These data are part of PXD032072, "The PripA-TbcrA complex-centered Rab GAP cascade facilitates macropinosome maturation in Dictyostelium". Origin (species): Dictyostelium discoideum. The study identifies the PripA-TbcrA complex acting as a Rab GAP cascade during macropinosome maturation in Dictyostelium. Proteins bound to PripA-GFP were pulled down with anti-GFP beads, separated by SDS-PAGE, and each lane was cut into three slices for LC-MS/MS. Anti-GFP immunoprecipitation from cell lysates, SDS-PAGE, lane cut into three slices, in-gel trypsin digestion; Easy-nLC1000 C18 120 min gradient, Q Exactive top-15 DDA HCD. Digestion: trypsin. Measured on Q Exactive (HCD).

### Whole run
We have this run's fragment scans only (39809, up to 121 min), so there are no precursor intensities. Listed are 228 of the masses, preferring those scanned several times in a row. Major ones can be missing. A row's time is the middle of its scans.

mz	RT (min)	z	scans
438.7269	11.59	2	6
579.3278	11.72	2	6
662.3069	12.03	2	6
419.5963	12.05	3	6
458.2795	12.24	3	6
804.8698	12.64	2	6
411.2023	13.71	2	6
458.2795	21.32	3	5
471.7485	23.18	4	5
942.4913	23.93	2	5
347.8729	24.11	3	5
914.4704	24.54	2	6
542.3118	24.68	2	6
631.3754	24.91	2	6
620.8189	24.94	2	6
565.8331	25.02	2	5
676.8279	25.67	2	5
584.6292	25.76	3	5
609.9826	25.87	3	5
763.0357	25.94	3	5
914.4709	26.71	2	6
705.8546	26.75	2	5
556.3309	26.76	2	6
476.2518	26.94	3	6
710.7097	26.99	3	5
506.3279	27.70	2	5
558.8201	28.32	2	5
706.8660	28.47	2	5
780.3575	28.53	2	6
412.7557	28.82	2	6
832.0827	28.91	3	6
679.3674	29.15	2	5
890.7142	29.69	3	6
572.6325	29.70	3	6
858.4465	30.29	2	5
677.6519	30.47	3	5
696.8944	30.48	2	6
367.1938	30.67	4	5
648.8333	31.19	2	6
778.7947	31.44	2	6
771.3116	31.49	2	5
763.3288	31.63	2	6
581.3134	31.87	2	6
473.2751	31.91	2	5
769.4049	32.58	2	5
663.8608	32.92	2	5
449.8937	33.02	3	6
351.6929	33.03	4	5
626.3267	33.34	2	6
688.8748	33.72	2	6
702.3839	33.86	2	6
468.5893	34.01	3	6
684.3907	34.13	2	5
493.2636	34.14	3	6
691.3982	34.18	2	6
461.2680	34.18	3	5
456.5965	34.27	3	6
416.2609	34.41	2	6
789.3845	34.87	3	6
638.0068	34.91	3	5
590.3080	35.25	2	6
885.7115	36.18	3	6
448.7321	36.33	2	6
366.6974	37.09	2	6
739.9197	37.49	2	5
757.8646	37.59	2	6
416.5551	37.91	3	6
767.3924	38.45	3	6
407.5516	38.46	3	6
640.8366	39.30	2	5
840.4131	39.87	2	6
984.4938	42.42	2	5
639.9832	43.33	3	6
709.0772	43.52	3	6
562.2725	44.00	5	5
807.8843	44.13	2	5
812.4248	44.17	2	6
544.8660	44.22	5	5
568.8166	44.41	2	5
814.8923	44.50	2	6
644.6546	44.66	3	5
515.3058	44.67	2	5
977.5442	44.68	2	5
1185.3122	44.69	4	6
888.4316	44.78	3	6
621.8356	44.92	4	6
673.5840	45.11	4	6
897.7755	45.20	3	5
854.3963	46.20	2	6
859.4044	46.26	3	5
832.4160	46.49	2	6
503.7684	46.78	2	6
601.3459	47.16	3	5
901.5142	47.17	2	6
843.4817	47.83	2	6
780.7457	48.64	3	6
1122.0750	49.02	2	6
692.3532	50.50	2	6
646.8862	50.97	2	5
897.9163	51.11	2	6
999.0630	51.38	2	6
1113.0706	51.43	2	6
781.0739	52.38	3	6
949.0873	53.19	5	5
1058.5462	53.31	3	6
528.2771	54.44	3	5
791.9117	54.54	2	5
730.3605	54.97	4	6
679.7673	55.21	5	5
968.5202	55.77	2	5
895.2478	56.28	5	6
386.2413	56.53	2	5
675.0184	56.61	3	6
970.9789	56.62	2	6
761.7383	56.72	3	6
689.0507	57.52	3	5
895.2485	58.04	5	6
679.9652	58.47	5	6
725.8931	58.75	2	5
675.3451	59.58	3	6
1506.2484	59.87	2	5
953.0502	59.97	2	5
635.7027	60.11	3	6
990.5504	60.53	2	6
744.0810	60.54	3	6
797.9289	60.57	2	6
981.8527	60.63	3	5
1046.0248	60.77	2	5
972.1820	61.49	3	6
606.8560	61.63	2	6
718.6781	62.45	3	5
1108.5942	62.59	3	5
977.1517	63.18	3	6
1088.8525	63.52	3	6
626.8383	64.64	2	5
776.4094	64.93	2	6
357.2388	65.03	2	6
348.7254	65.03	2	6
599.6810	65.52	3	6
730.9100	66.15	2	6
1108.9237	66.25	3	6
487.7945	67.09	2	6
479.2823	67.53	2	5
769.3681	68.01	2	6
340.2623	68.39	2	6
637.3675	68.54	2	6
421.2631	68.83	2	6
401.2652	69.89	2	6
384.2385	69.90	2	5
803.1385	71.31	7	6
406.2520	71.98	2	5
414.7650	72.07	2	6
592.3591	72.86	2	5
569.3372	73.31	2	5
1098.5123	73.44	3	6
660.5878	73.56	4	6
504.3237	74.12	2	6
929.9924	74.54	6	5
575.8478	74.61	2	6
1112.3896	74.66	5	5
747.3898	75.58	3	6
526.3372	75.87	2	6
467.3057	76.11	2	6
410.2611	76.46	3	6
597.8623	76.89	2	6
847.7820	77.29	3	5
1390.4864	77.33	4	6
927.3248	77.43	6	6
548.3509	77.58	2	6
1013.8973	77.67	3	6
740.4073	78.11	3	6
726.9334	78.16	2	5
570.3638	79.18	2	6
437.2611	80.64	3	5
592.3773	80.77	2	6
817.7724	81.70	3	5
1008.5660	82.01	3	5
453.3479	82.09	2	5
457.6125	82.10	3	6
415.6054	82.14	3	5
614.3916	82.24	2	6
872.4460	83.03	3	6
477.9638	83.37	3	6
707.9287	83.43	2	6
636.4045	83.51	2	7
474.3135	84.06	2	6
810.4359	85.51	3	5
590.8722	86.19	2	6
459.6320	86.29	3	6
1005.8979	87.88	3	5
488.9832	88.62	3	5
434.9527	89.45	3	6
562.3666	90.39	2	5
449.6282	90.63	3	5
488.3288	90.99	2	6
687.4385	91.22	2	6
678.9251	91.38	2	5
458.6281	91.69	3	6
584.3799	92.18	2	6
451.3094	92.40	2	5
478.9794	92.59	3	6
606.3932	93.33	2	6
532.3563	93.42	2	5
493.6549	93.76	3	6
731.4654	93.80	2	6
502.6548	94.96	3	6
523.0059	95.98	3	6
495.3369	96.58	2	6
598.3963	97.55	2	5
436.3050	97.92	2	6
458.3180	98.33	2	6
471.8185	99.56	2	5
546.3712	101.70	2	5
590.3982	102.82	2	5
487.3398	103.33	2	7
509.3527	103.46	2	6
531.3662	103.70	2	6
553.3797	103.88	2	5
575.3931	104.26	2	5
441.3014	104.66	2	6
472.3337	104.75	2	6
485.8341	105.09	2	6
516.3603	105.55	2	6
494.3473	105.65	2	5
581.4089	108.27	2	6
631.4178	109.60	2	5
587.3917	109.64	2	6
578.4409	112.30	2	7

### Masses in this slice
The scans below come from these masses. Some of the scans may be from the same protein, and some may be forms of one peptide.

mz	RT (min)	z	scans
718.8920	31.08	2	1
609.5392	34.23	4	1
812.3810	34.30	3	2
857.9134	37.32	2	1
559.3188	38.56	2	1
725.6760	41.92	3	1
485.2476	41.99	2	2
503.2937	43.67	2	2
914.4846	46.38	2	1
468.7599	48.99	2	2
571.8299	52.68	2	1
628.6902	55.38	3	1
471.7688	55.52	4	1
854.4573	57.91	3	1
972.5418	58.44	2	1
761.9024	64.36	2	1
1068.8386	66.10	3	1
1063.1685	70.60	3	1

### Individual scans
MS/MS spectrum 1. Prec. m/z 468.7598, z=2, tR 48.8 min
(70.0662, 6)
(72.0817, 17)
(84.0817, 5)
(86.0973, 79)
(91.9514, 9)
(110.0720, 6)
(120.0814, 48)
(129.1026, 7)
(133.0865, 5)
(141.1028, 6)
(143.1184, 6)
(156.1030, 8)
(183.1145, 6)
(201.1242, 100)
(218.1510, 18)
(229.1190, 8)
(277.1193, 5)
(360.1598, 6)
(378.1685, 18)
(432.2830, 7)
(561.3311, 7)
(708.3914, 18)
Assignment: DLFETIAK
Conf.: 99%
Assignments:
(70.0662, 6) ?
(72.0817, 17) ?
(84.0817, 5) immonium K-NH3
(86.0973, 79) immonium L/I
(91.9514, 9) ?
(110.0720, 6) ?
(120.0814, 48) immonium F
(129.1026, 7) y(1)-H2O
(133.0865, 5) ?
(141.1028, 6) ?
(143.1184, 6) ?
(156.1030, 8) ?
(183.1145, 6) ?
(201.1242, 100) a(2)
(218.1510, 18) y(2)
(229.1190, 8) b(2)
(277.1193, 5) internal-FE
(360.1598, 6) ?
(378.1685, 18) internal-FET
(432.2830, 7) y(4)
(561.3311, 7) y(5)
(708.3914, 18) y(6)

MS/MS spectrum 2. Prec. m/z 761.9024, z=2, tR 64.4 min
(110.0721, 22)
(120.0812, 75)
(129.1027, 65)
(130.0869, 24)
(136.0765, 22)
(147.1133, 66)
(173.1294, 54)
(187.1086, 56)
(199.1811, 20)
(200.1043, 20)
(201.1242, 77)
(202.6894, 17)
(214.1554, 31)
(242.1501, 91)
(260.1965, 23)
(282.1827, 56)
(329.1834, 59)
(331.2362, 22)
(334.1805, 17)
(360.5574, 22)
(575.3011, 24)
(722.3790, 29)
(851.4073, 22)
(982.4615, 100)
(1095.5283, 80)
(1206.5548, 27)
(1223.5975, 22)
Assignment: VSIQLMEFEDALK
Conf.: 99%
Assignments:
(110.0721, 22) ?
(120.0812, 75) immonium F
(129.1027, 65) y(1)-H2O
(130.0869, 24) y(1)-NH3
(136.0765, 22) ?
(147.1133, 66) y(1)
(173.1294, 54) internal-SI-CO
(187.1086, 56) b(2)
(199.1811, 20) ?
(200.1043, 20) ?
(201.1242, 77) internal-SI
(202.6894, 17) ?
(214.1554, 31) internal-IQ-CO
(242.1501, 91) internal-IQ
(260.1965, 23) y(2)
(282.1827, 56) b(3)-H2O
(329.1834, 59) internal-SIQ
(331.2362, 22) y(3)
(334.1805, 17) ?
(360.5574, 22) ?
(575.3011, 24) y(5)
(722.3790, 29) y(6)
(851.4073, 22) y(7)
(982.4615, 100) y(8)
(1095.5283, 80) y(9)
(1206.5548, 27) y(10)-NH3
(1223.5975, 22) y(10)

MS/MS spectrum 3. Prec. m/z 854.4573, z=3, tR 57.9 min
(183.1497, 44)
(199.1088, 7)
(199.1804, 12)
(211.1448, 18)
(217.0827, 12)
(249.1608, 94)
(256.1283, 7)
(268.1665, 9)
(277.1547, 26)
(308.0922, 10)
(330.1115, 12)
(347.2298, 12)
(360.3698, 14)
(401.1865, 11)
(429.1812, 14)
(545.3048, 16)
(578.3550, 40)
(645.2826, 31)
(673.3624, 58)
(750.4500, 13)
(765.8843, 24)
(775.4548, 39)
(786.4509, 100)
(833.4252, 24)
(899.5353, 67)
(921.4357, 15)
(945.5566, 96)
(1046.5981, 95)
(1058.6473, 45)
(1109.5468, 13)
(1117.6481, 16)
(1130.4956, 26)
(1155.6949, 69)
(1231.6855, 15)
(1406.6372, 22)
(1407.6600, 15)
Assignment: YIDTNGKEPTTGEPLGLSDLITVK
Conf.: 90%
Assignments:
(183.1497, 44) internal-PL-CO
(199.1088, 7) internal-PT
(199.1804, 12) ?
(211.1448, 18) internal-PL
(217.0827, 12) internal-DT
(249.1608, 94) a(2)
(256.1283, 7) ?
(268.1665, 9) internal-PLG
(277.1547, 26) b(2)
(308.0922, 10) ?
(330.1115, 12) ?
(347.2298, 12) y(3)
(360.3698, 14) ?
(401.1865, 11) ?
(429.1812, 14) ?
(545.3048, 16) ?
(578.3550, 40) y(11)++
(645.2826, 31) ?
(673.3624, 58) ?
(750.4500, 13) ?
(765.8843, 24) ?
(775.4548, 39) y(7)
(786.4509, 100) ?
(833.4252, 24) ?
(899.5353, 67) ?
(921.4357, 15) b(8)
(945.5566, 96) y(9)
(1046.5981, 95) ?
(1058.6473, 45) y(10)
(1109.5468, 13) ?
(1117.6481, 16) ?
(1130.4956, 26) ?
(1155.6949, 69) y(11)
(1231.6855, 15) ?
(1406.6372, 22) b(13)
(1407.6600, 15) ?

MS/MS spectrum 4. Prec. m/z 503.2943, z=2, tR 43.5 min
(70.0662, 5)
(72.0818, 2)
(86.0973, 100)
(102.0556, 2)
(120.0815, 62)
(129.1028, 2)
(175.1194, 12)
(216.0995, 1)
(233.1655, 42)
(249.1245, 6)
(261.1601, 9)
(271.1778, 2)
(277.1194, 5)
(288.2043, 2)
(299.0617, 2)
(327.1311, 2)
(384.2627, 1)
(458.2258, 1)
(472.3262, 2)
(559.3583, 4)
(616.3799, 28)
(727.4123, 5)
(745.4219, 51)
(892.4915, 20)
Assignment: IFEGSALLR
Conf.: 99%
Assignments:
(70.0662, 5) ?
(72.0818, 2) ?
(86.0973, 100) immonium L/I
(102.0556, 2) immonium E
(120.0815, 62) immonium F
(129.1028, 2) ?
(175.1194, 12) y(1)
(216.0995, 1) internal-GSA
(233.1655, 42) a(2)
(249.1245, 6) internal-FE-CO
(261.1601, 9) b(2)
(271.1778, 2) y(2)-NH3
(277.1194, 5) internal-FE
(288.2043, 2) y(2)
(299.0617, 2) ?
(327.1311, 2) ?
(384.2627, 1) y(3)-NH3
(458.2258, 1) ?
(472.3262, 2) y(4)
(559.3583, 4) y(5)
(616.3799, 28) y(6)
(727.4123, 5) y(7)-H2O
(745.4219, 51) y(7)
(892.4915, 20) y(8)

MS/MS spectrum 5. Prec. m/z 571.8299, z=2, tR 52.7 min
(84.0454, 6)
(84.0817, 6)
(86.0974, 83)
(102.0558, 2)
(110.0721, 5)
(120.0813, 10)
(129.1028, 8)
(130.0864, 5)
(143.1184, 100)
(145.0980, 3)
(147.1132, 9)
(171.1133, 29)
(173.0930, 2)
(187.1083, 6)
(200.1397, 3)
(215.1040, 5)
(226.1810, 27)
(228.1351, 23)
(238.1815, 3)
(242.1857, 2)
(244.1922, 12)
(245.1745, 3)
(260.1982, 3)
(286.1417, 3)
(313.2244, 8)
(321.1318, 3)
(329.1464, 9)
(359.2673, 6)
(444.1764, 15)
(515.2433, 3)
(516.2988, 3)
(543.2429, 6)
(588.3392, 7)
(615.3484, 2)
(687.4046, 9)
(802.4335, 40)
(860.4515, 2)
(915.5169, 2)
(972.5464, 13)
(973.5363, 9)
Assignment: GLGIDVNDVIK
Conf.: 99%
Assignments:
(84.0454, 6) ?
(84.0817, 6) immonium K-NH3
(86.0974, 83) immonium L/I
(102.0558, 2) ?
(110.0721, 5) ?
(120.0813, 10) ?
(129.1028, 8) y(1)-H2O
(130.0864, 5) y(1)-NH3
(143.1184, 100) a(2)
(145.0980, 3) ?
(147.1132, 9) y(1)
(171.1133, 29) b(2)
(173.0930, 2) ?
(187.1083, 6) internal-DV-CO
(200.1397, 3) a(3)
(215.1040, 5) internal-DV
(226.1810, 27) ?
(228.1351, 23) b(3)
(238.1815, 3) ?
(242.1857, 2) y(2)-H2O
(244.1922, 12) ?
(245.1745, 3) ?
(260.1982, 3) y(2)
(286.1417, 3) internal-GID
(313.2244, 8) ?
(321.1318, 3) ?
(329.1464, 9) internal-DVN
(359.2673, 6) y(3)
(444.1764, 15) internal-DVND
(515.2433, 3) ?
(516.2988, 3) ?
(543.2429, 6) ?
(588.3392, 7) y(5)
(615.3484, 2) ?
(687.4046, 9) y(6)
(802.4335, 40) y(7)
(860.4515, 2) ?
(915.5169, 2) y(8)
(972.5464, 13) y(9)
(973.5363, 9) ?

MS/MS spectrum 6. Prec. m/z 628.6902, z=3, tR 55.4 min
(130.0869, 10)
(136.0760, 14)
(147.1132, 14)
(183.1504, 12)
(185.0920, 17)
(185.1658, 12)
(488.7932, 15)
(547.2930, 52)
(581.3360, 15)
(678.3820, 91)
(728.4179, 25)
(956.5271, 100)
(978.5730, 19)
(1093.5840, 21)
Assignment: VLFRPDVEHLPSIFSK
Conf.: 90%
Assignments:
(130.0869, 10) y(1)-NH3
(136.0760, 14) ?
(147.1132, 14) y(1)
(183.1504, 12) ?
(185.0920, 17) internal-PS
(185.1658, 12) a(2)
(488.7932, 15) ?
(547.2930, 52) b(9)++
(581.3360, 15) y(5)
(678.3820, 91) y(6)
(728.4179, 25) b(6)
(956.5271, 100) b(8)
(978.5730, 19) ?
(1093.5840, 21) b(9)

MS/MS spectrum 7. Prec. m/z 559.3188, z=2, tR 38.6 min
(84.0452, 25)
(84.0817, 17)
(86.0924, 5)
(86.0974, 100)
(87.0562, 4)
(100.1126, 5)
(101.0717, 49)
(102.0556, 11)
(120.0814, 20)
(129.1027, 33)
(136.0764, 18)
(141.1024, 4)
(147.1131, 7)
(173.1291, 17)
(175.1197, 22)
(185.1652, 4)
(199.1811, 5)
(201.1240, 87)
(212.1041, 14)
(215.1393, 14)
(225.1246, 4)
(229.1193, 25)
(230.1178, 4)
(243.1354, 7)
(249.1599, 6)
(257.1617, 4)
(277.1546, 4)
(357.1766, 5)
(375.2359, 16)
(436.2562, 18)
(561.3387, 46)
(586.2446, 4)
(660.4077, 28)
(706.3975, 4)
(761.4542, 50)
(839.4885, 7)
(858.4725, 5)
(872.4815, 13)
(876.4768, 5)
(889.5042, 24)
Assignment: DLQTVSVTVR
Conf.: 99%
Assignments:
(84.0452, 25) immonium Q-NH3
(84.0817, 17) ?
(86.0924, 5) ?
(86.0974, 100) immonium L/I
(87.0562, 4) ?
(100.1126, 5) ?
(101.0717, 49) immonium Q
(102.0556, 11) ?
(120.0814, 20) ?
(129.1027, 33) ?
(136.0764, 18) ?
(141.1024, 4) ?
(147.1131, 7) ?
(173.1291, 17) ?
(175.1197, 22) y(1)
(185.1652, 4) ?
(199.1811, 5) ?
(201.1240, 87) a(2)
(212.1041, 14) ?
(215.1393, 14) ?
(225.1246, 4) ?
(229.1193, 25) b(2)
(230.1178, 4) ?
(243.1354, 7) ?
(249.1599, 6) ?
(257.1617, 4) y(2)-NH3
(277.1546, 4) ?
(357.1766, 5) b(3)
(375.2359, 16) y(3)
(436.2562, 18) y(8)-H2O++
(561.3387, 46) y(5)
(586.2446, 4) ?
(660.4077, 28) y(6)
(706.3975, 4) ?
(761.4542, 50) y(7)
(839.4885, 7) ?
(858.4725, 5) ?
(872.4815, 13) y(8)-NH3
(876.4768, 5) ?
(889.5042, 24) y(8)

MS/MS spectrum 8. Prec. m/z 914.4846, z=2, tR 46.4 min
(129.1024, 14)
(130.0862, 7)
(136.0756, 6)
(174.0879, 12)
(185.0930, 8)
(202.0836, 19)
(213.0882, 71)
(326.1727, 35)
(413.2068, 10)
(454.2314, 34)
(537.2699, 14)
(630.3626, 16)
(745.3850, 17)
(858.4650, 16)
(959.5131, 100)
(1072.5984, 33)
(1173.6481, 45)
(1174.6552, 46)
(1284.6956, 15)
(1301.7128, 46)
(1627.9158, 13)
Assignment: NSPDIQTITLDNQQIK
Conf.: 99%
Assignments:
(129.1024, 14) y(1)-H2O
(130.0862, 7) y(1)-NH3
(136.0756, 6) ?
(174.0879, 12) a(2)
(185.0930, 8) internal-SP
(202.0836, 19) b(2)
(213.0882, 71) internal-PD
(326.1727, 35) internal-PDI
(413.2068, 10) internal-SPDI
(454.2314, 34) internal-PDIQ
(537.2699, 14) ?
(630.3626, 16) y(5)
(745.3850, 17) y(6)
(858.4650, 16) y(7)
(959.5131, 100) y(8)
(1072.5984, 33) y(9)
(1173.6481, 45) y(10)
(1174.6552, 46) y(10) isotope
(1284.6956, 15) y(11)-NH3
(1301.7128, 46) y(11)
(1627.9158, 13) ?

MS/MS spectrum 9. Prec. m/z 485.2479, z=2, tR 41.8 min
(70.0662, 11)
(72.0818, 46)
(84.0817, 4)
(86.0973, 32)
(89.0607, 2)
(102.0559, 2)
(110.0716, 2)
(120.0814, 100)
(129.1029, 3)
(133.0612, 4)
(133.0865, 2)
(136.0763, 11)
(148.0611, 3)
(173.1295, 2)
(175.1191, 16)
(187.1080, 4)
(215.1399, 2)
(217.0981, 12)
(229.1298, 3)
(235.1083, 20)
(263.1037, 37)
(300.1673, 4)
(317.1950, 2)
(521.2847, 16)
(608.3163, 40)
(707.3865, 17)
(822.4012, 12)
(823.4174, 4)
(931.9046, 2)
Assignment: FDVSGFAAR
Conf.: 99%
Assignments:
(70.0662, 11) ?
(72.0818, 46) immonium V
(84.0817, 4) ?
(86.0973, 32) ?
(89.0607, 2) ?
(102.0559, 2) ?
(110.0716, 2) ?
(120.0814, 100) immonium F
(129.1029, 3) ?
(133.0612, 4) ?
(133.0865, 2) ?
(136.0763, 11) ?
(148.0611, 3) ?
(173.1295, 2) ?
(175.1191, 16) y(1)
(187.1080, 4) internal-VS
(215.1399, 2) ?
(217.0981, 12) ?
(229.1298, 3) y(2)-NH3
(235.1083, 20) a(2)
(263.1037, 37) b(2)
(300.1673, 4) y(3)-NH3
(317.1950, 2) y(3)
(521.2847, 16) y(5)
(608.3163, 40) y(6)
(707.3865, 17) y(7)
(822.4012, 12) ?
(823.4174, 4) ?
(931.9046, 2) ?

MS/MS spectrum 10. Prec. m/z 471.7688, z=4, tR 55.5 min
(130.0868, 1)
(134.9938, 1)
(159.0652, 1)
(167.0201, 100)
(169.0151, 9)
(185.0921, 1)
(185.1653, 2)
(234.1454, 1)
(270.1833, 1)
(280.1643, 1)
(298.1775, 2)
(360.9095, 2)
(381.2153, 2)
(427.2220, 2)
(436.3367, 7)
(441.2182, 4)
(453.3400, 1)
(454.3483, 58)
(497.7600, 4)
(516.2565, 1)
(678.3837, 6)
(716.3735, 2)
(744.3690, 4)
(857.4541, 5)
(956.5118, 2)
Assignment: VLFRPDVEHLPSIFSK
Conf.: 90%
Assignments:
(130.0868, 1) y(1)-NH3
(134.9938, 1) ?
(159.0652, 1) ?
(167.0201, 100) ?
(169.0151, 9) ?
(185.0921, 1) ?
(185.1653, 2) a(2)
(234.1454, 1) y(2)
(270.1833, 1) ?
(280.1643, 1) ?
(298.1775, 2) ?
(360.9095, 2) ?
(381.2153, 2) y(3)
(427.2220, 2) ?
(436.3367, 7) ?
(441.2182, 4) ?
(453.3400, 1) ?
(454.3483, 58) ?
(497.7600, 4) ?
(516.2565, 1) ?
(678.3837, 6) y(6)
(716.3735, 2) ?
(744.3690, 4) ?
(857.4541, 5) ?
(956.5118, 2) b(8)

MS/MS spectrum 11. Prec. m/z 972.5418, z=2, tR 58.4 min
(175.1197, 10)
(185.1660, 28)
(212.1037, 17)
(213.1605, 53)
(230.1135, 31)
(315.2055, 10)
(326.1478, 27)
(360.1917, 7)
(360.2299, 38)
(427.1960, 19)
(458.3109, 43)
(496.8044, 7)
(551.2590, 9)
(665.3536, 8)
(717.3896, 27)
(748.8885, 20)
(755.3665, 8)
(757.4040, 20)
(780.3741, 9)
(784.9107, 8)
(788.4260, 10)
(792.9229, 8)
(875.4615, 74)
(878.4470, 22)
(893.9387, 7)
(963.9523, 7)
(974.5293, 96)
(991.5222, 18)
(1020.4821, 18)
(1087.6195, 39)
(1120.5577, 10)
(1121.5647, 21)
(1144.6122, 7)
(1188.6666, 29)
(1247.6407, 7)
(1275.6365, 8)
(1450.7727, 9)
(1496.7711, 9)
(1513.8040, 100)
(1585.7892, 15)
Assignment: VLFAPNNTIVSAGSDAVIR
Conf.: 99%
Assignments:
(175.1197, 10) y(1)
(185.1660, 28) a(2)
(212.1037, 17) internal-PN
(213.1605, 53) b(2)
(230.1135, 31) ?
(315.2055, 10) ?
(326.1478, 27) internal-PNN
(360.1917, 7) ?
(360.2299, 38) b(3)
(427.1960, 19) internal-PNNT
(458.3109, 43) y(4)
(496.8044, 7) ?
(551.2590, 9) ?
(665.3536, 8) ?
(717.3896, 27) y(7)
(748.8885, 20) y(15)-NH3++
(755.3665, 8) ?
(757.4040, 20) y(15)++
(780.3741, 9) ?
(784.9107, 8) ?
(788.4260, 10) y(8)
(792.9229, 8) y(16)++
(875.4615, 74) y(9)
(878.4470, 22) ?
(893.9387, 7) ?
(963.9523, 7) ?
(974.5293, 96) y(10)
(991.5222, 18) ?
(1020.4821, 18) ?
(1087.6195, 39) y(11)
(1120.5577, 10) ?
(1121.5647, 21) ?
(1144.6122, 7) ?
(1188.6666, 29) y(12)
(1247.6407, 7) ?
(1275.6365, 8) ?
(1450.7727, 9) ?
(1496.7711, 9) y(15)-NH3
(1513.8040, 100) y(15)
(1585.7892, 15) ?

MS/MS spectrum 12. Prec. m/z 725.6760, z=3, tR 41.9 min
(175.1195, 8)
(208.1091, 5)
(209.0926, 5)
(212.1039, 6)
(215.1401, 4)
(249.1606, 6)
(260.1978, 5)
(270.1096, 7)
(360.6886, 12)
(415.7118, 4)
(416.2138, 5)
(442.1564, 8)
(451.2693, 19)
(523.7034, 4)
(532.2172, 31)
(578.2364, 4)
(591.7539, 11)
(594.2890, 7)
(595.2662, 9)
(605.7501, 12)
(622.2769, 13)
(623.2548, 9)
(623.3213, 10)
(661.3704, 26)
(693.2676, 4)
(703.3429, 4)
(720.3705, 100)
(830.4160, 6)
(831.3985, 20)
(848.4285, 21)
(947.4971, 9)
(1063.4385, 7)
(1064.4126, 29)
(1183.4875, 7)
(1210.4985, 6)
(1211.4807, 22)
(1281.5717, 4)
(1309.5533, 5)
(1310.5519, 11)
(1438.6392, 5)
Assignment: QPYNHPNDDFVQPGDLYR
Conf.: 90%
Assignments:
(175.1195, 8) y(1)
(208.1091, 5) b(2)-H2O
(209.0926, 5) b(2)-NH3
(212.1039, 6) internal-PN
(215.1401, 4) ?
(249.1606, 6) ?
(260.1978, 5) ?
(270.1096, 7) internal-PGD
(360.6886, 12) y(6)++
(415.7118, 4) y(7)-H2O++
(416.2138, 5) ?
(442.1564, 8) internal-PNDD
(451.2693, 19) y(3)
(523.7034, 4) ?
(532.2172, 31) b(9)-H2O++
(578.2364, 4) ?
(591.7539, 11) ?
(594.2890, 7) ?
(595.2662, 9) ?
(605.7501, 12) b(10)-H2O++
(622.2769, 13) b(5)-H2O
(623.2548, 9) b(5)-NH3
(623.3213, 10) y(5)
(661.3704, 26) ?
(693.2676, 4) ?
(703.3429, 4) y(6)-NH3
(720.3705, 100) y(6)
(830.4160, 6) y(7)-H2O
(831.3985, 20) y(7)-NH3
(848.4285, 21) y(7)
(947.4971, 9) y(8)
(1063.4385, 7) ?
(1064.4126, 29) b(9)-NH3
(1183.4875, 7) ?
(1210.4985, 6) b(10)-H2O
(1211.4807, 22) b(10)-NH3
(1281.5717, 4) ?
(1309.5533, 5) b(11)-H2O
(1310.5519, 11) b(11)-NH3
(1438.6392, 5) ?

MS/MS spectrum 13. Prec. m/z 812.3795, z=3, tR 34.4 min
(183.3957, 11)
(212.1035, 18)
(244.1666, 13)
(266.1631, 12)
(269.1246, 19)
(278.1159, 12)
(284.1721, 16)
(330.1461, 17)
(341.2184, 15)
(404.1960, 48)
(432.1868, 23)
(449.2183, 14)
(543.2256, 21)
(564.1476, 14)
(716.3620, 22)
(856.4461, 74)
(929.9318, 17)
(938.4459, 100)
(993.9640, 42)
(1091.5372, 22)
Assignment: GPNYQPNSFGGPEPHPEFAQHK
Conf.: 60%
Assignments:
(183.3957, 11) ?
(212.1035, 18) internal-PN
(244.1666, 13) ?
(266.1631, 12) y(2)-H2O
(269.1246, 19) b(3)
(278.1159, 12) internal-NY
(284.1721, 16) y(2)
(330.1461, 17) ?
(341.2184, 15) ?
(404.1960, 48) a(4)
(432.1868, 23) b(4)
(449.2183, 14) ?
(543.2256, 21) b(5)-NH3
(564.1476, 14) ?
(716.3620, 22) ?
(856.4461, 74) y(7)
(929.9318, 17) y(17)-NH3++
(938.4459, 100) y(17)++
(993.9640, 42) y(18)-NH3++
(1091.5372, 22) ?

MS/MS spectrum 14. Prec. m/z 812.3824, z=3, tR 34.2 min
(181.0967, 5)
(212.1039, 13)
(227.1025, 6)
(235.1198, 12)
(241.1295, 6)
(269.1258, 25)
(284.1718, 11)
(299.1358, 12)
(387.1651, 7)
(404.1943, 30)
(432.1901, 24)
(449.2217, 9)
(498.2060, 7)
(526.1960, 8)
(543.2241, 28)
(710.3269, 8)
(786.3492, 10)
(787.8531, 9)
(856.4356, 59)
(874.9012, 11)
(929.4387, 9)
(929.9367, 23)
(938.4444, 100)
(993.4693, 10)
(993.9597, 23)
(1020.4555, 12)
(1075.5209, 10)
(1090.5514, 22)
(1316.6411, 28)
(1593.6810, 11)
Assignment: GPNYQPNSFGGPEPHPEFAQHK
Conf.: 90%
Assignments:
(181.0967, 5) ?
(212.1039, 13) internal-PN
(227.1025, 6) internal-PE
(235.1198, 12) internal-PH
(241.1295, 6) a(3)
(269.1258, 25) b(3)
(284.1718, 11) y(2)
(299.1358, 12) internal-PNS
(387.1651, 7) ?
(404.1943, 30) a(4)
(432.1901, 24) b(4)
(449.2217, 9) ?
(498.2060, 7) ?
(526.1960, 8) ?
(543.2241, 28) b(5)-NH3
(710.3269, 8) internal-PEFAQH
(786.3492, 10) ?
(787.8531, 9) ?
(856.4356, 59) y(7)
(874.9012, 11) ?
(929.4387, 9) y(17)-H2O++
(929.9367, 23) y(17)-NH3++
(938.4444, 100) y(17)++
(993.4693, 10) y(18)-H2O++
(993.9597, 23) y(18)-NH3++
(1020.4555, 12) ?
(1075.5209, 10) ?
(1090.5514, 22) y(9)
(1316.6411, 28) y(11)
(1593.6810, 11) ?

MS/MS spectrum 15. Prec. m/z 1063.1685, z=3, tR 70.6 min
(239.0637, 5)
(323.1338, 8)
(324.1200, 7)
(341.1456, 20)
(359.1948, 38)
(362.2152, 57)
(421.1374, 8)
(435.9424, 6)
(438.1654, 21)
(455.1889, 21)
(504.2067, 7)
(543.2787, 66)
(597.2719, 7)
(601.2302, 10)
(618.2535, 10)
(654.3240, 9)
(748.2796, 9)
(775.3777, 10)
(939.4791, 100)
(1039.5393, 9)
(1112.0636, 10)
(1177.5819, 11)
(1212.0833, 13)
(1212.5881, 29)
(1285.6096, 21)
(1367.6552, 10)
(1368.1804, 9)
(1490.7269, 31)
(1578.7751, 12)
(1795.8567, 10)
Assignment: NPENYFAEVEQAAFSPSHMVPGIEPSPDK
Conf.: 90%
Assignments:
(239.0637, 5) ?
(323.1338, 8) b(3)-H2O
(324.1200, 7) b(3)-NH3
(341.1456, 20) b(3)
(359.1948, 38) y(3)
(362.2152, 57) ?
(421.1374, 8) ?
(435.9424, 6) ?
(438.1654, 21) b(4)-NH3
(455.1889, 21) b(4)
(504.2067, 7) internal-PENY
(543.2787, 66) y(5)
(597.2719, 7) ?
(601.2302, 10) b(5)-NH3
(618.2535, 10) b(5)
(654.3240, 9) ?
(748.2796, 9) ?
(775.3777, 10) ?
(939.4791, 100) y(9)
(1039.5393, 9) ?
(1112.0636, 10) ?
(1177.5819, 11) ?
(1212.0833, 13) y(23)++
(1212.5881, 29) y(23)++ isotope
(1285.6096, 21) y(24)++
(1367.6552, 10) ?
(1368.1804, 9) ?
(1490.7269, 31) y(14)
(1578.7751, 12) ?
(1795.8567, 10) y(17)

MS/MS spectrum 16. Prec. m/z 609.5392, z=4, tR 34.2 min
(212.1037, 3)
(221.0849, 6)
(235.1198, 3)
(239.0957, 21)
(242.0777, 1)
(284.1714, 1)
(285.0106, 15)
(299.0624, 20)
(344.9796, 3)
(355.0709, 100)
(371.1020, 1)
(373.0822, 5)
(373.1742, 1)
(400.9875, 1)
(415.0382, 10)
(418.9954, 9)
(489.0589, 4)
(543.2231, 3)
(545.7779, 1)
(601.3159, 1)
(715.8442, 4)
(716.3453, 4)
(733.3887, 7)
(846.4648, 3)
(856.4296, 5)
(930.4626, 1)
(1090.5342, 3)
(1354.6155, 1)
Same neutral mass as scan 14, at another charge and at about the same time. Shared peaks include that scan's y(2), y(7) and y(9).
Assignment: GPNYQPNSFGGPEPHPEFAQHK
Conf.: 60%
Assignments:
(212.1037, 3) ?
(221.0849, 6) ?
(235.1198, 3) ?
(239.0957, 21) ?
(242.0777, 1) ?
(284.1714, 1) y(2)
(285.0106, 15) ?
(299.0624, 20) ?
(344.9796, 3) ?
(355.0709, 100) ?
(371.1020, 1) ?
(373.0822, 5) ?
(373.1742, 1) ?
(400.9875, 1) ?
(415.0382, 10) ?
(418.9954, 9) ?
(489.0589, 4) ?
(543.2231, 3) b(5)-NH3
(545.7779, 1) y(9)++
(601.3159, 1) ?
(715.8442, 4) y(13)++
(716.3453, 4) y(13)++ isotope
(733.3887, 7) ?
(846.4648, 3) ?
(856.4296, 5) y(7)
(930.4626, 1) ?
(1090.5342, 3) y(9)
(1354.6155, 1) ?

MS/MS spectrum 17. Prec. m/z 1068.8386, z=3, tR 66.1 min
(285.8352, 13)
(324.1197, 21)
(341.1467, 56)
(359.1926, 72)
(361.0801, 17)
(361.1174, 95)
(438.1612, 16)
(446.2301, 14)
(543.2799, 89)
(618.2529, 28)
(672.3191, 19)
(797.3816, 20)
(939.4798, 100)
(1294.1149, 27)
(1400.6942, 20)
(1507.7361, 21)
Assignment: NPENYFAEVEQAAFSPSHM[+15.9949]VPGIEPSPDK isolated at M+1
Conf.: 80%
Other contenders: NPENYFAEVEQAAFSPSH[+15.9949]MVPGIEPSPDK isolated at M+1, 5%
Assignments, assuming the first:
(285.8352, 13) ?
(324.1197, 21) b(3)-NH3
(341.1467, 56) b(3)
(359.1926, 72) y(3)
(361.0801, 17) ?
(361.1174, 95) ?
(438.1612, 16) b(4)-NH3
(446.2301, 14) y(4)
(543.2799, 89) y(5)
(618.2529, 28) b(5)
(672.3191, 19) y(6)
(797.3816, 20) y(15)++
(939.4798, 100) y(9)
(1294.1149, 27) ?
(1400.6942, 20) ?
(1507.7361, 21) ?

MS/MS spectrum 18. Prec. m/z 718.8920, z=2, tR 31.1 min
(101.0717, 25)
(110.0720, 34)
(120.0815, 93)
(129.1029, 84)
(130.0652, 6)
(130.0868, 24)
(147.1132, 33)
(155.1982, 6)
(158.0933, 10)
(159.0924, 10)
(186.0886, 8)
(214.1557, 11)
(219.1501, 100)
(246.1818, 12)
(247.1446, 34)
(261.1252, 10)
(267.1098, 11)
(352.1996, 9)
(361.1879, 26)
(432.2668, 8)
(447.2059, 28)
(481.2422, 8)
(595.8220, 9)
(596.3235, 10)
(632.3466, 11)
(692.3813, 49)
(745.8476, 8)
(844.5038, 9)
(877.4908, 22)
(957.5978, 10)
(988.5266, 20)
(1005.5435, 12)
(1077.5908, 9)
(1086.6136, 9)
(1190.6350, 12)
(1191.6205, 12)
Assignment: FVNAQGKPYWVK
Conf.: 99%
Assignments:
(101.0717, 25) immonium Q
(110.0720, 34) ?
(120.0815, 93) immonium F
(129.1029, 84) y(1)-H2O
(130.0652, 6) ?
(130.0868, 24) y(1)-NH3
(147.1132, 33) y(1)
(155.1982, 6) ?
(158.0933, 10) internal-NA-CO
(159.0924, 10) immonium W
(186.0886, 8) internal-NA
(214.1557, 11) ?
(219.1501, 100) a(2)
(246.1818, 12) y(2)
(247.1446, 34) b(2)
(261.1252, 10) internal-PY
(267.1098, 11) ?
(352.1996, 9) ?
(361.1879, 26) b(3)
(432.2668, 8) ?
(447.2059, 28) internal-PYW
(481.2422, 8) ?
(595.8220, 9) y(10)++
(596.3235, 10) y(10)++ isotope
(632.3466, 11) ?
(692.3813, 49) y(5)
(745.8476, 8) ?
(844.5038, 9) ?
(877.4908, 22) y(7)
(957.5978, 10) ?
(988.5266, 20) y(8)-NH3
(1005.5435, 12) ?
(1077.5908, 9) ?
(1086.6136, 9) ?
(1190.6350, 12) y(10)
(1191.6205, 12) ?

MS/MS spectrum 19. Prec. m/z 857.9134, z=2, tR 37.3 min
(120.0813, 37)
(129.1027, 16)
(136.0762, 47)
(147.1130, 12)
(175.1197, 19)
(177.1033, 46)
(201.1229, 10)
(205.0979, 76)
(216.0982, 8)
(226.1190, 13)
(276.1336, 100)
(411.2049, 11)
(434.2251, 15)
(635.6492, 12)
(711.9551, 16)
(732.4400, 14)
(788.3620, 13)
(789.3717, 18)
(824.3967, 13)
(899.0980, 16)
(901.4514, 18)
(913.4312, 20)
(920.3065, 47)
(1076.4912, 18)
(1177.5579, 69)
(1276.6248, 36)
Assignment: GFAYVTYNHLDSAEK
Conf.: 99%
Assignments:
(120.0813, 37) immonium F
(129.1027, 16) y(1)-H2O
(136.0762, 47) immonium Y
(147.1130, 12) y(1)
(175.1197, 19) ?
(177.1033, 46) a(2)
(201.1229, 10) internal-VT
(205.0979, 76) b(2)
(216.0982, 8) ?
(226.1190, 13) ?
(276.1336, 100) b(3)
(411.2049, 11) ?
(434.2251, 15) y(4)
(635.6492, 12) ?
(711.9551, 16) ?
(732.4400, 14) ?
(788.3620, 13) ?
(789.3717, 18) ?
(824.3967, 13) ?
(899.0980, 16) ?
(901.4514, 18) ?
(913.4312, 20) y(8)
(920.3065, 47) ?
(1076.4912, 18) y(9)
(1177.5579, 69) y(10)
(1276.6248, 36) y(11)

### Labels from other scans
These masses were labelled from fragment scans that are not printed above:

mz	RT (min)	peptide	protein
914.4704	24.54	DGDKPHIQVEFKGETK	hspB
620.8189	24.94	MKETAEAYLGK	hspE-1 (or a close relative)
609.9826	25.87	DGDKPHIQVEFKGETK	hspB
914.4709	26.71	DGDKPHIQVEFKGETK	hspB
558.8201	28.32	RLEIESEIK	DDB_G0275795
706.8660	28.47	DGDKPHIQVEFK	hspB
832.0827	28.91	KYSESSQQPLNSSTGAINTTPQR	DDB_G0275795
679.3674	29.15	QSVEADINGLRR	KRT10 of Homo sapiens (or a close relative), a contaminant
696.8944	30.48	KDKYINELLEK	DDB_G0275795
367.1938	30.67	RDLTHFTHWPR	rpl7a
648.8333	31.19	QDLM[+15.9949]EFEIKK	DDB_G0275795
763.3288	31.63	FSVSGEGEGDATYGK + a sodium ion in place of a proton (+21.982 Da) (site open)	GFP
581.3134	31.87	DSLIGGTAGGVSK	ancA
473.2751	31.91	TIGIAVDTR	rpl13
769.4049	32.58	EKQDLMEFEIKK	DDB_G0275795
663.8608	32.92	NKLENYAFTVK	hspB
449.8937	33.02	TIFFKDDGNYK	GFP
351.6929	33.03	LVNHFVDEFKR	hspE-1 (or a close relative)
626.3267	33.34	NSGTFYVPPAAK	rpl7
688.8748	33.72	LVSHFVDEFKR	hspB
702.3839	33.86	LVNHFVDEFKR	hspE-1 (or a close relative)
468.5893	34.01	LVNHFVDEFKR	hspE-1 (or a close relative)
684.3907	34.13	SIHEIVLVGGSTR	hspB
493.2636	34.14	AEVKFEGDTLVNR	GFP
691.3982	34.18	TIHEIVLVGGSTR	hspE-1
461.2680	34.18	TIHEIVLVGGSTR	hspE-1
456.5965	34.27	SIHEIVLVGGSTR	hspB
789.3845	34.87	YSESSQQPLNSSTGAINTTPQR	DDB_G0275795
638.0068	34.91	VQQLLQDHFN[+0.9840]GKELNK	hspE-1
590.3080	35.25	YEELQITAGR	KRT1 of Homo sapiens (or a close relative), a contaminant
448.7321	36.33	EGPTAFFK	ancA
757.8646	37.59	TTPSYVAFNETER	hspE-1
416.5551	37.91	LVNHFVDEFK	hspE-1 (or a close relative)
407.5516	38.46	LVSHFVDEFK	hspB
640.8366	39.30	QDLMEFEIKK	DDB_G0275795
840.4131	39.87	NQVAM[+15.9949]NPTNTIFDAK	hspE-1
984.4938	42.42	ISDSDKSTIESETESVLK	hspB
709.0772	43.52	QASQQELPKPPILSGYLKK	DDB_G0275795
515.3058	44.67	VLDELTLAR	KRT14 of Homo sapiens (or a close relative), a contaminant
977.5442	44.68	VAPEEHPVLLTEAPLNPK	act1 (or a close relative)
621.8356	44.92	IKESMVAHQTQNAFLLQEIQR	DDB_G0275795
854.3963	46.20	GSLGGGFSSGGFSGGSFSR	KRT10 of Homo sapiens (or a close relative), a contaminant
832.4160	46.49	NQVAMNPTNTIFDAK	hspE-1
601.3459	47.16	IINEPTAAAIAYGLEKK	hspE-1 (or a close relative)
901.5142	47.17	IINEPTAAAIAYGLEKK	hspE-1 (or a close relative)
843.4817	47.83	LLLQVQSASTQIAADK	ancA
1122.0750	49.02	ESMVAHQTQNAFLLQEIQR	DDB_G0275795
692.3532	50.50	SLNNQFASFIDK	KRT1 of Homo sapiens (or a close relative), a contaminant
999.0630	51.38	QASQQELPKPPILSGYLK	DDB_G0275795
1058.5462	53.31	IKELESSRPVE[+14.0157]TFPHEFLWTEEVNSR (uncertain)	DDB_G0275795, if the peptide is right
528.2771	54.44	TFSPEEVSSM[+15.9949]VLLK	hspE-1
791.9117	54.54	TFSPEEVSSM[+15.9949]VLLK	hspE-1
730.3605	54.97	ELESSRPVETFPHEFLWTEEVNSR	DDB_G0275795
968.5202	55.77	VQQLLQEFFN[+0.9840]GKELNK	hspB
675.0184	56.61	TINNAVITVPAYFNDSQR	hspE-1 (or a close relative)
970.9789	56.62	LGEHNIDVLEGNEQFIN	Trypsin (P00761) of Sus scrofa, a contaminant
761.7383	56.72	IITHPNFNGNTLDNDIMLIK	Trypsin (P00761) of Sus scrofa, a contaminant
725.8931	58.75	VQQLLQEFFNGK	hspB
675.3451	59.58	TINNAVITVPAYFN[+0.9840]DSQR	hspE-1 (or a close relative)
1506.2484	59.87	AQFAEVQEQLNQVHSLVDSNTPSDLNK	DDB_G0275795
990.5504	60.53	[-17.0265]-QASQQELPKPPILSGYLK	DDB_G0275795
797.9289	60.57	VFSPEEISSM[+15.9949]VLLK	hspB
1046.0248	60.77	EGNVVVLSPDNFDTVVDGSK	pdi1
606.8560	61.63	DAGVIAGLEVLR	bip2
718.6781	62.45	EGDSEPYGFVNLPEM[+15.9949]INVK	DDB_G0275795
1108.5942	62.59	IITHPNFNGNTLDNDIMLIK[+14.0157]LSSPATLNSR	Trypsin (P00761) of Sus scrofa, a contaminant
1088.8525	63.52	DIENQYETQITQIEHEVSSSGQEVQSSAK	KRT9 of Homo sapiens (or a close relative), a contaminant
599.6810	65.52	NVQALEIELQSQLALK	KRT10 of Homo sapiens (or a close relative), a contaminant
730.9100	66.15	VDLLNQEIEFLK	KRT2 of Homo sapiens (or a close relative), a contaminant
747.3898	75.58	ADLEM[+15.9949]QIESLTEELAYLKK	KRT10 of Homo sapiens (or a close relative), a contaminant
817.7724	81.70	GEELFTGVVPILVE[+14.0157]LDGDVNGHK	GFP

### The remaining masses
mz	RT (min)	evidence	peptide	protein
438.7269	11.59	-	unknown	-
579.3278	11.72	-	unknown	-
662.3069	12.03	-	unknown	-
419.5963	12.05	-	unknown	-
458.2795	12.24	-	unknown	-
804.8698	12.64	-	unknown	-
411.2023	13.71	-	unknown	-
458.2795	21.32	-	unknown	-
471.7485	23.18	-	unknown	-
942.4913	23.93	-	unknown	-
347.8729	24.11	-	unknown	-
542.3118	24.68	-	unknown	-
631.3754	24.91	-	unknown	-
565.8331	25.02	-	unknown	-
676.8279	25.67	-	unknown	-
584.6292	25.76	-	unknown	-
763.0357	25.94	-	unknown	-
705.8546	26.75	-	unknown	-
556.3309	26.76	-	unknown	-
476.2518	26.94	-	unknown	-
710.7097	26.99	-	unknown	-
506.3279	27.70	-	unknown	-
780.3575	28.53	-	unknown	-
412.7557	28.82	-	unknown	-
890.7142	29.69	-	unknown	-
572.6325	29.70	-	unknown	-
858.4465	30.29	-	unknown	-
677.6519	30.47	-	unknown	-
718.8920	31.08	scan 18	FVNAQGKPYWVK	catA
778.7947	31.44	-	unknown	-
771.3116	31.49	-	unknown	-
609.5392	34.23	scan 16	GPNYQPNSFGGPEPHPEFAQHK (uncertain)	catA, if the peptide is right
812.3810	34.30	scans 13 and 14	GPNYQPNSFGGPEPHPEFAQHK	catA
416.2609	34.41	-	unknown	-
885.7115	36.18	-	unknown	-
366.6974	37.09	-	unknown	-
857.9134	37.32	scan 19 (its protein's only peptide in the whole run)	GFAYVTYNHLDSAEK	eif3G (rests on one peptide)
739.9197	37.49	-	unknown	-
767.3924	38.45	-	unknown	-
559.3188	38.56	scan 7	DLQTVSVTVR	phbA
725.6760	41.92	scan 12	QPYNHPNDDFVQPGDLYR	catA
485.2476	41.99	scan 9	FDVSGFAAR	catA
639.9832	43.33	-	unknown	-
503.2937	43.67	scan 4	IFEGSALLR	rps9
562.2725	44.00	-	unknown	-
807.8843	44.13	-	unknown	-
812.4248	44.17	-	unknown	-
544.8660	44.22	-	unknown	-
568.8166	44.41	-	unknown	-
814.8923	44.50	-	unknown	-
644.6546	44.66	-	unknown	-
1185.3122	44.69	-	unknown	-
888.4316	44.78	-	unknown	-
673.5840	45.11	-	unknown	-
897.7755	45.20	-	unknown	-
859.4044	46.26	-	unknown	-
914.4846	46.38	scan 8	NSPDIQTITLDNQQIK	prp19
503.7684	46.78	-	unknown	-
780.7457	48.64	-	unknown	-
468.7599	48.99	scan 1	DLFETIAK	catA
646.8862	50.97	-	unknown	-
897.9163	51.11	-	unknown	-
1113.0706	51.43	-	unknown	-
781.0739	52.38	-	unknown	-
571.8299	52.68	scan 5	GLGIDVNDVIK	catA
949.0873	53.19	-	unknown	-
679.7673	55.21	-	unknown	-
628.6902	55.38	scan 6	VLFRPDVEHLPSIFSK	phbA
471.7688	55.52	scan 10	VLFRPDVEHLPSIFSK	phbA
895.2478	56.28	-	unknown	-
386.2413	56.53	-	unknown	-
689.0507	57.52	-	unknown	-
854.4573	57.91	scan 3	YIDTNGKEPTTGEPLGLSDLITVK	prp19
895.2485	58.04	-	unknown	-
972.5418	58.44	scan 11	VLFAPNNTIVSAGSDAVIR	prp19
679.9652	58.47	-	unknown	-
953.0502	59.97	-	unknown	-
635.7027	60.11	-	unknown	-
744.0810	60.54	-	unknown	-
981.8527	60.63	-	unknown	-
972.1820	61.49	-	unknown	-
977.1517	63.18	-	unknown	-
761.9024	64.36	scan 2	VSIQLMEFEDALK	catA
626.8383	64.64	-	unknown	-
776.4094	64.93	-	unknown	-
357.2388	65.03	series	likely a PEG-type polymer or detergent, in a series 44.026 Da apart in neutral mass	-
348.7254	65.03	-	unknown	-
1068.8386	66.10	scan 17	NPENYFAEVEQAAFSPSHM[+15.9949]VPGIEPSPDK isolated at M+1 (site uncertain)	catA
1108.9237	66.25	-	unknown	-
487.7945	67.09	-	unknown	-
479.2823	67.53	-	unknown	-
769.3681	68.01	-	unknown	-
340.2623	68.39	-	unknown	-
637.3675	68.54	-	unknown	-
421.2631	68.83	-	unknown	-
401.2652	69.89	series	likely a PEG-type polymer or detergent, in a series 44.026 Da apart in neutral mass	-
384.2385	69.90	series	likely a PEG-type polymer or detergent, in a series 44.026 Da apart in neutral mass	-
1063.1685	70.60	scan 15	NPENYFAEVEQAAFSPSHMVPGIEPSPDK	catA
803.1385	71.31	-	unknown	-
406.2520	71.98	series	likely a PEG-type polymer or detergent, in a series 44.026 Da apart in neutral mass	-
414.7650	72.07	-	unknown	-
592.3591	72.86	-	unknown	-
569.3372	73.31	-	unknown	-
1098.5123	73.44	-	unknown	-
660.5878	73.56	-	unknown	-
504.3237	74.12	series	likely a PEG-type polymer or detergent, in a series 44.026 Da apart in neutral mass	-
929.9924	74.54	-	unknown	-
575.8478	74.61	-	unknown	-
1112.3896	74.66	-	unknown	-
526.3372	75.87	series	likely a PEG-type polymer or detergent, in a series 44.026 Da apart in neutral mass	-
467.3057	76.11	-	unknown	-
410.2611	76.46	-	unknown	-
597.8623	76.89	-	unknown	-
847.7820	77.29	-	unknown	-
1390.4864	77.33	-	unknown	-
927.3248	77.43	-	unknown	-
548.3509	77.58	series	likely a PEG-type polymer or detergent, in a series 44.026 Da apart in neutral mass	-
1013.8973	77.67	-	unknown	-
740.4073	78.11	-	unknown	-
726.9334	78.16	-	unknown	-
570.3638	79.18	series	likely a PEG-type polymer or detergent, in a series 44.026 Da apart in neutral mass	-
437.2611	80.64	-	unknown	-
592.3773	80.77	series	likely a PEG-type polymer or detergent, in a series 44.026 Da apart in neutral mass	-
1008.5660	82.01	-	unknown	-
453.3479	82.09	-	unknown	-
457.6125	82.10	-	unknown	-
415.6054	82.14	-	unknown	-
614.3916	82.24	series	likely a PEG-type polymer or detergent, in a series 44.026 Da apart in neutral mass	-
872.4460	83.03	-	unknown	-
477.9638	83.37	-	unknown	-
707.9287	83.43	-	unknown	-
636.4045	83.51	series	likely a PEG-type polymer or detergent, in a series 44.026 Da apart in neutral mass	-
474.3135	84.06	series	likely a PEG-type polymer or detergent, in a series 44.026 Da apart in neutral mass	-
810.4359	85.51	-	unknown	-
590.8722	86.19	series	likely a PEG-type polymer or detergent, in a series 44.026 Da apart in neutral mass	-
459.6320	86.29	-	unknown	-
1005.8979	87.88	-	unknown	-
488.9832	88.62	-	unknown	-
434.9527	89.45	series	likely a PEG-type polymer or detergent, in a series 44.026 Da apart in neutral mass	-
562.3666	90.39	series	likely a PEG-type polymer or detergent, in a series 44.026 Da apart in neutral mass	-
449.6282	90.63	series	likely a PEG-type polymer or detergent, in a series 44.026 Da apart in neutral mass	-
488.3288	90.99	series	likely a PEG-type polymer or detergent, in a series 44.026 Da apart in neutral mass	-
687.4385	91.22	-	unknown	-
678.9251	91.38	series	likely a PEG-type polymer or detergent, in a series 44.026 Da apart in neutral mass	-
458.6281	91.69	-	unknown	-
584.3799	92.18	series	likely a PEG-type polymer or detergent, in a series 44.026 Da apart in neutral mass	-
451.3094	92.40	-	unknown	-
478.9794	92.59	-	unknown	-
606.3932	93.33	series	likely a PEG-type polymer or detergent, in a series 44.026 Da apart in neutral mass	-
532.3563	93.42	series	likely a PEG-type polymer or detergent, in a series 44.026 Da apart in neutral mass	-
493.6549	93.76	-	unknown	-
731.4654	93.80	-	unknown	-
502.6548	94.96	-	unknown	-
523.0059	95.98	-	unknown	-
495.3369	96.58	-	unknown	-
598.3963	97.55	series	likely a PEG-type polymer or detergent, in a series 44.026 Da apart in neutral mass	-
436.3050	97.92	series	likely a PEG-type polymer or detergent, in a series 44.026 Da apart in neutral mass	-
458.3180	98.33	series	likely a PEG-type polymer or detergent, in a series 44.026 Da apart in neutral mass	-
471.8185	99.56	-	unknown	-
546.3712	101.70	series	likely a PEG-type polymer or detergent, in a series 44.026 Da apart in neutral mass	-
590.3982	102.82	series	likely a PEG-type polymer or detergent, in a series 44.026 Da apart in neutral mass	-
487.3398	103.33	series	likely a PEG-type polymer or detergent, in a series 44.026 Da apart in neutral mass	-
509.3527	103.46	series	likely a PEG-type polymer or detergent, in a series 44.026 Da apart in neutral mass	-
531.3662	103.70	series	likely a PEG-type polymer or detergent, in a series 44.026 Da apart in neutral mass	-
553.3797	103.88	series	likely a PEG-type polymer or detergent, in a series 44.026 Da apart in neutral mass	-
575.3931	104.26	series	likely a PEG-type polymer or detergent, in a series 44.026 Da apart in neutral mass	-
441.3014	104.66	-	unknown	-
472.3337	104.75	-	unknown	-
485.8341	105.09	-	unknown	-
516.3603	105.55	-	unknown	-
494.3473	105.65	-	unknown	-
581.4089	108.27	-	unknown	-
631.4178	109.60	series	likely a PEG-type polymer or detergent, in a series 44.026 Da apart in neutral mass	-
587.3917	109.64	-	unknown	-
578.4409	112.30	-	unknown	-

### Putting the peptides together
- Scans 1, 2, 5, 9, 12, 14, 15, 17 and 18: 8 peptides of Catalase-A (catA, O77229). These scans cover residues 202-213, 244-251, 259-271, 301-329, 383-431 and 479-489 of its 496 residues. Scans 13 and 16 may belong here too.
- Scans 3, 8 and 11: 3 peptides of Pre-mRNA-processing factor 19 (prp19, Q7KWK5). These scans cover residues 31-54, 266-284 and 429-444 of its 514 residues.
- Scans 6, 7 and 10: 2 peptides of Prohibitin-1, mitochondrial (phbA, Q54GI9). These scans cover residues 83-108 of its 271 residues.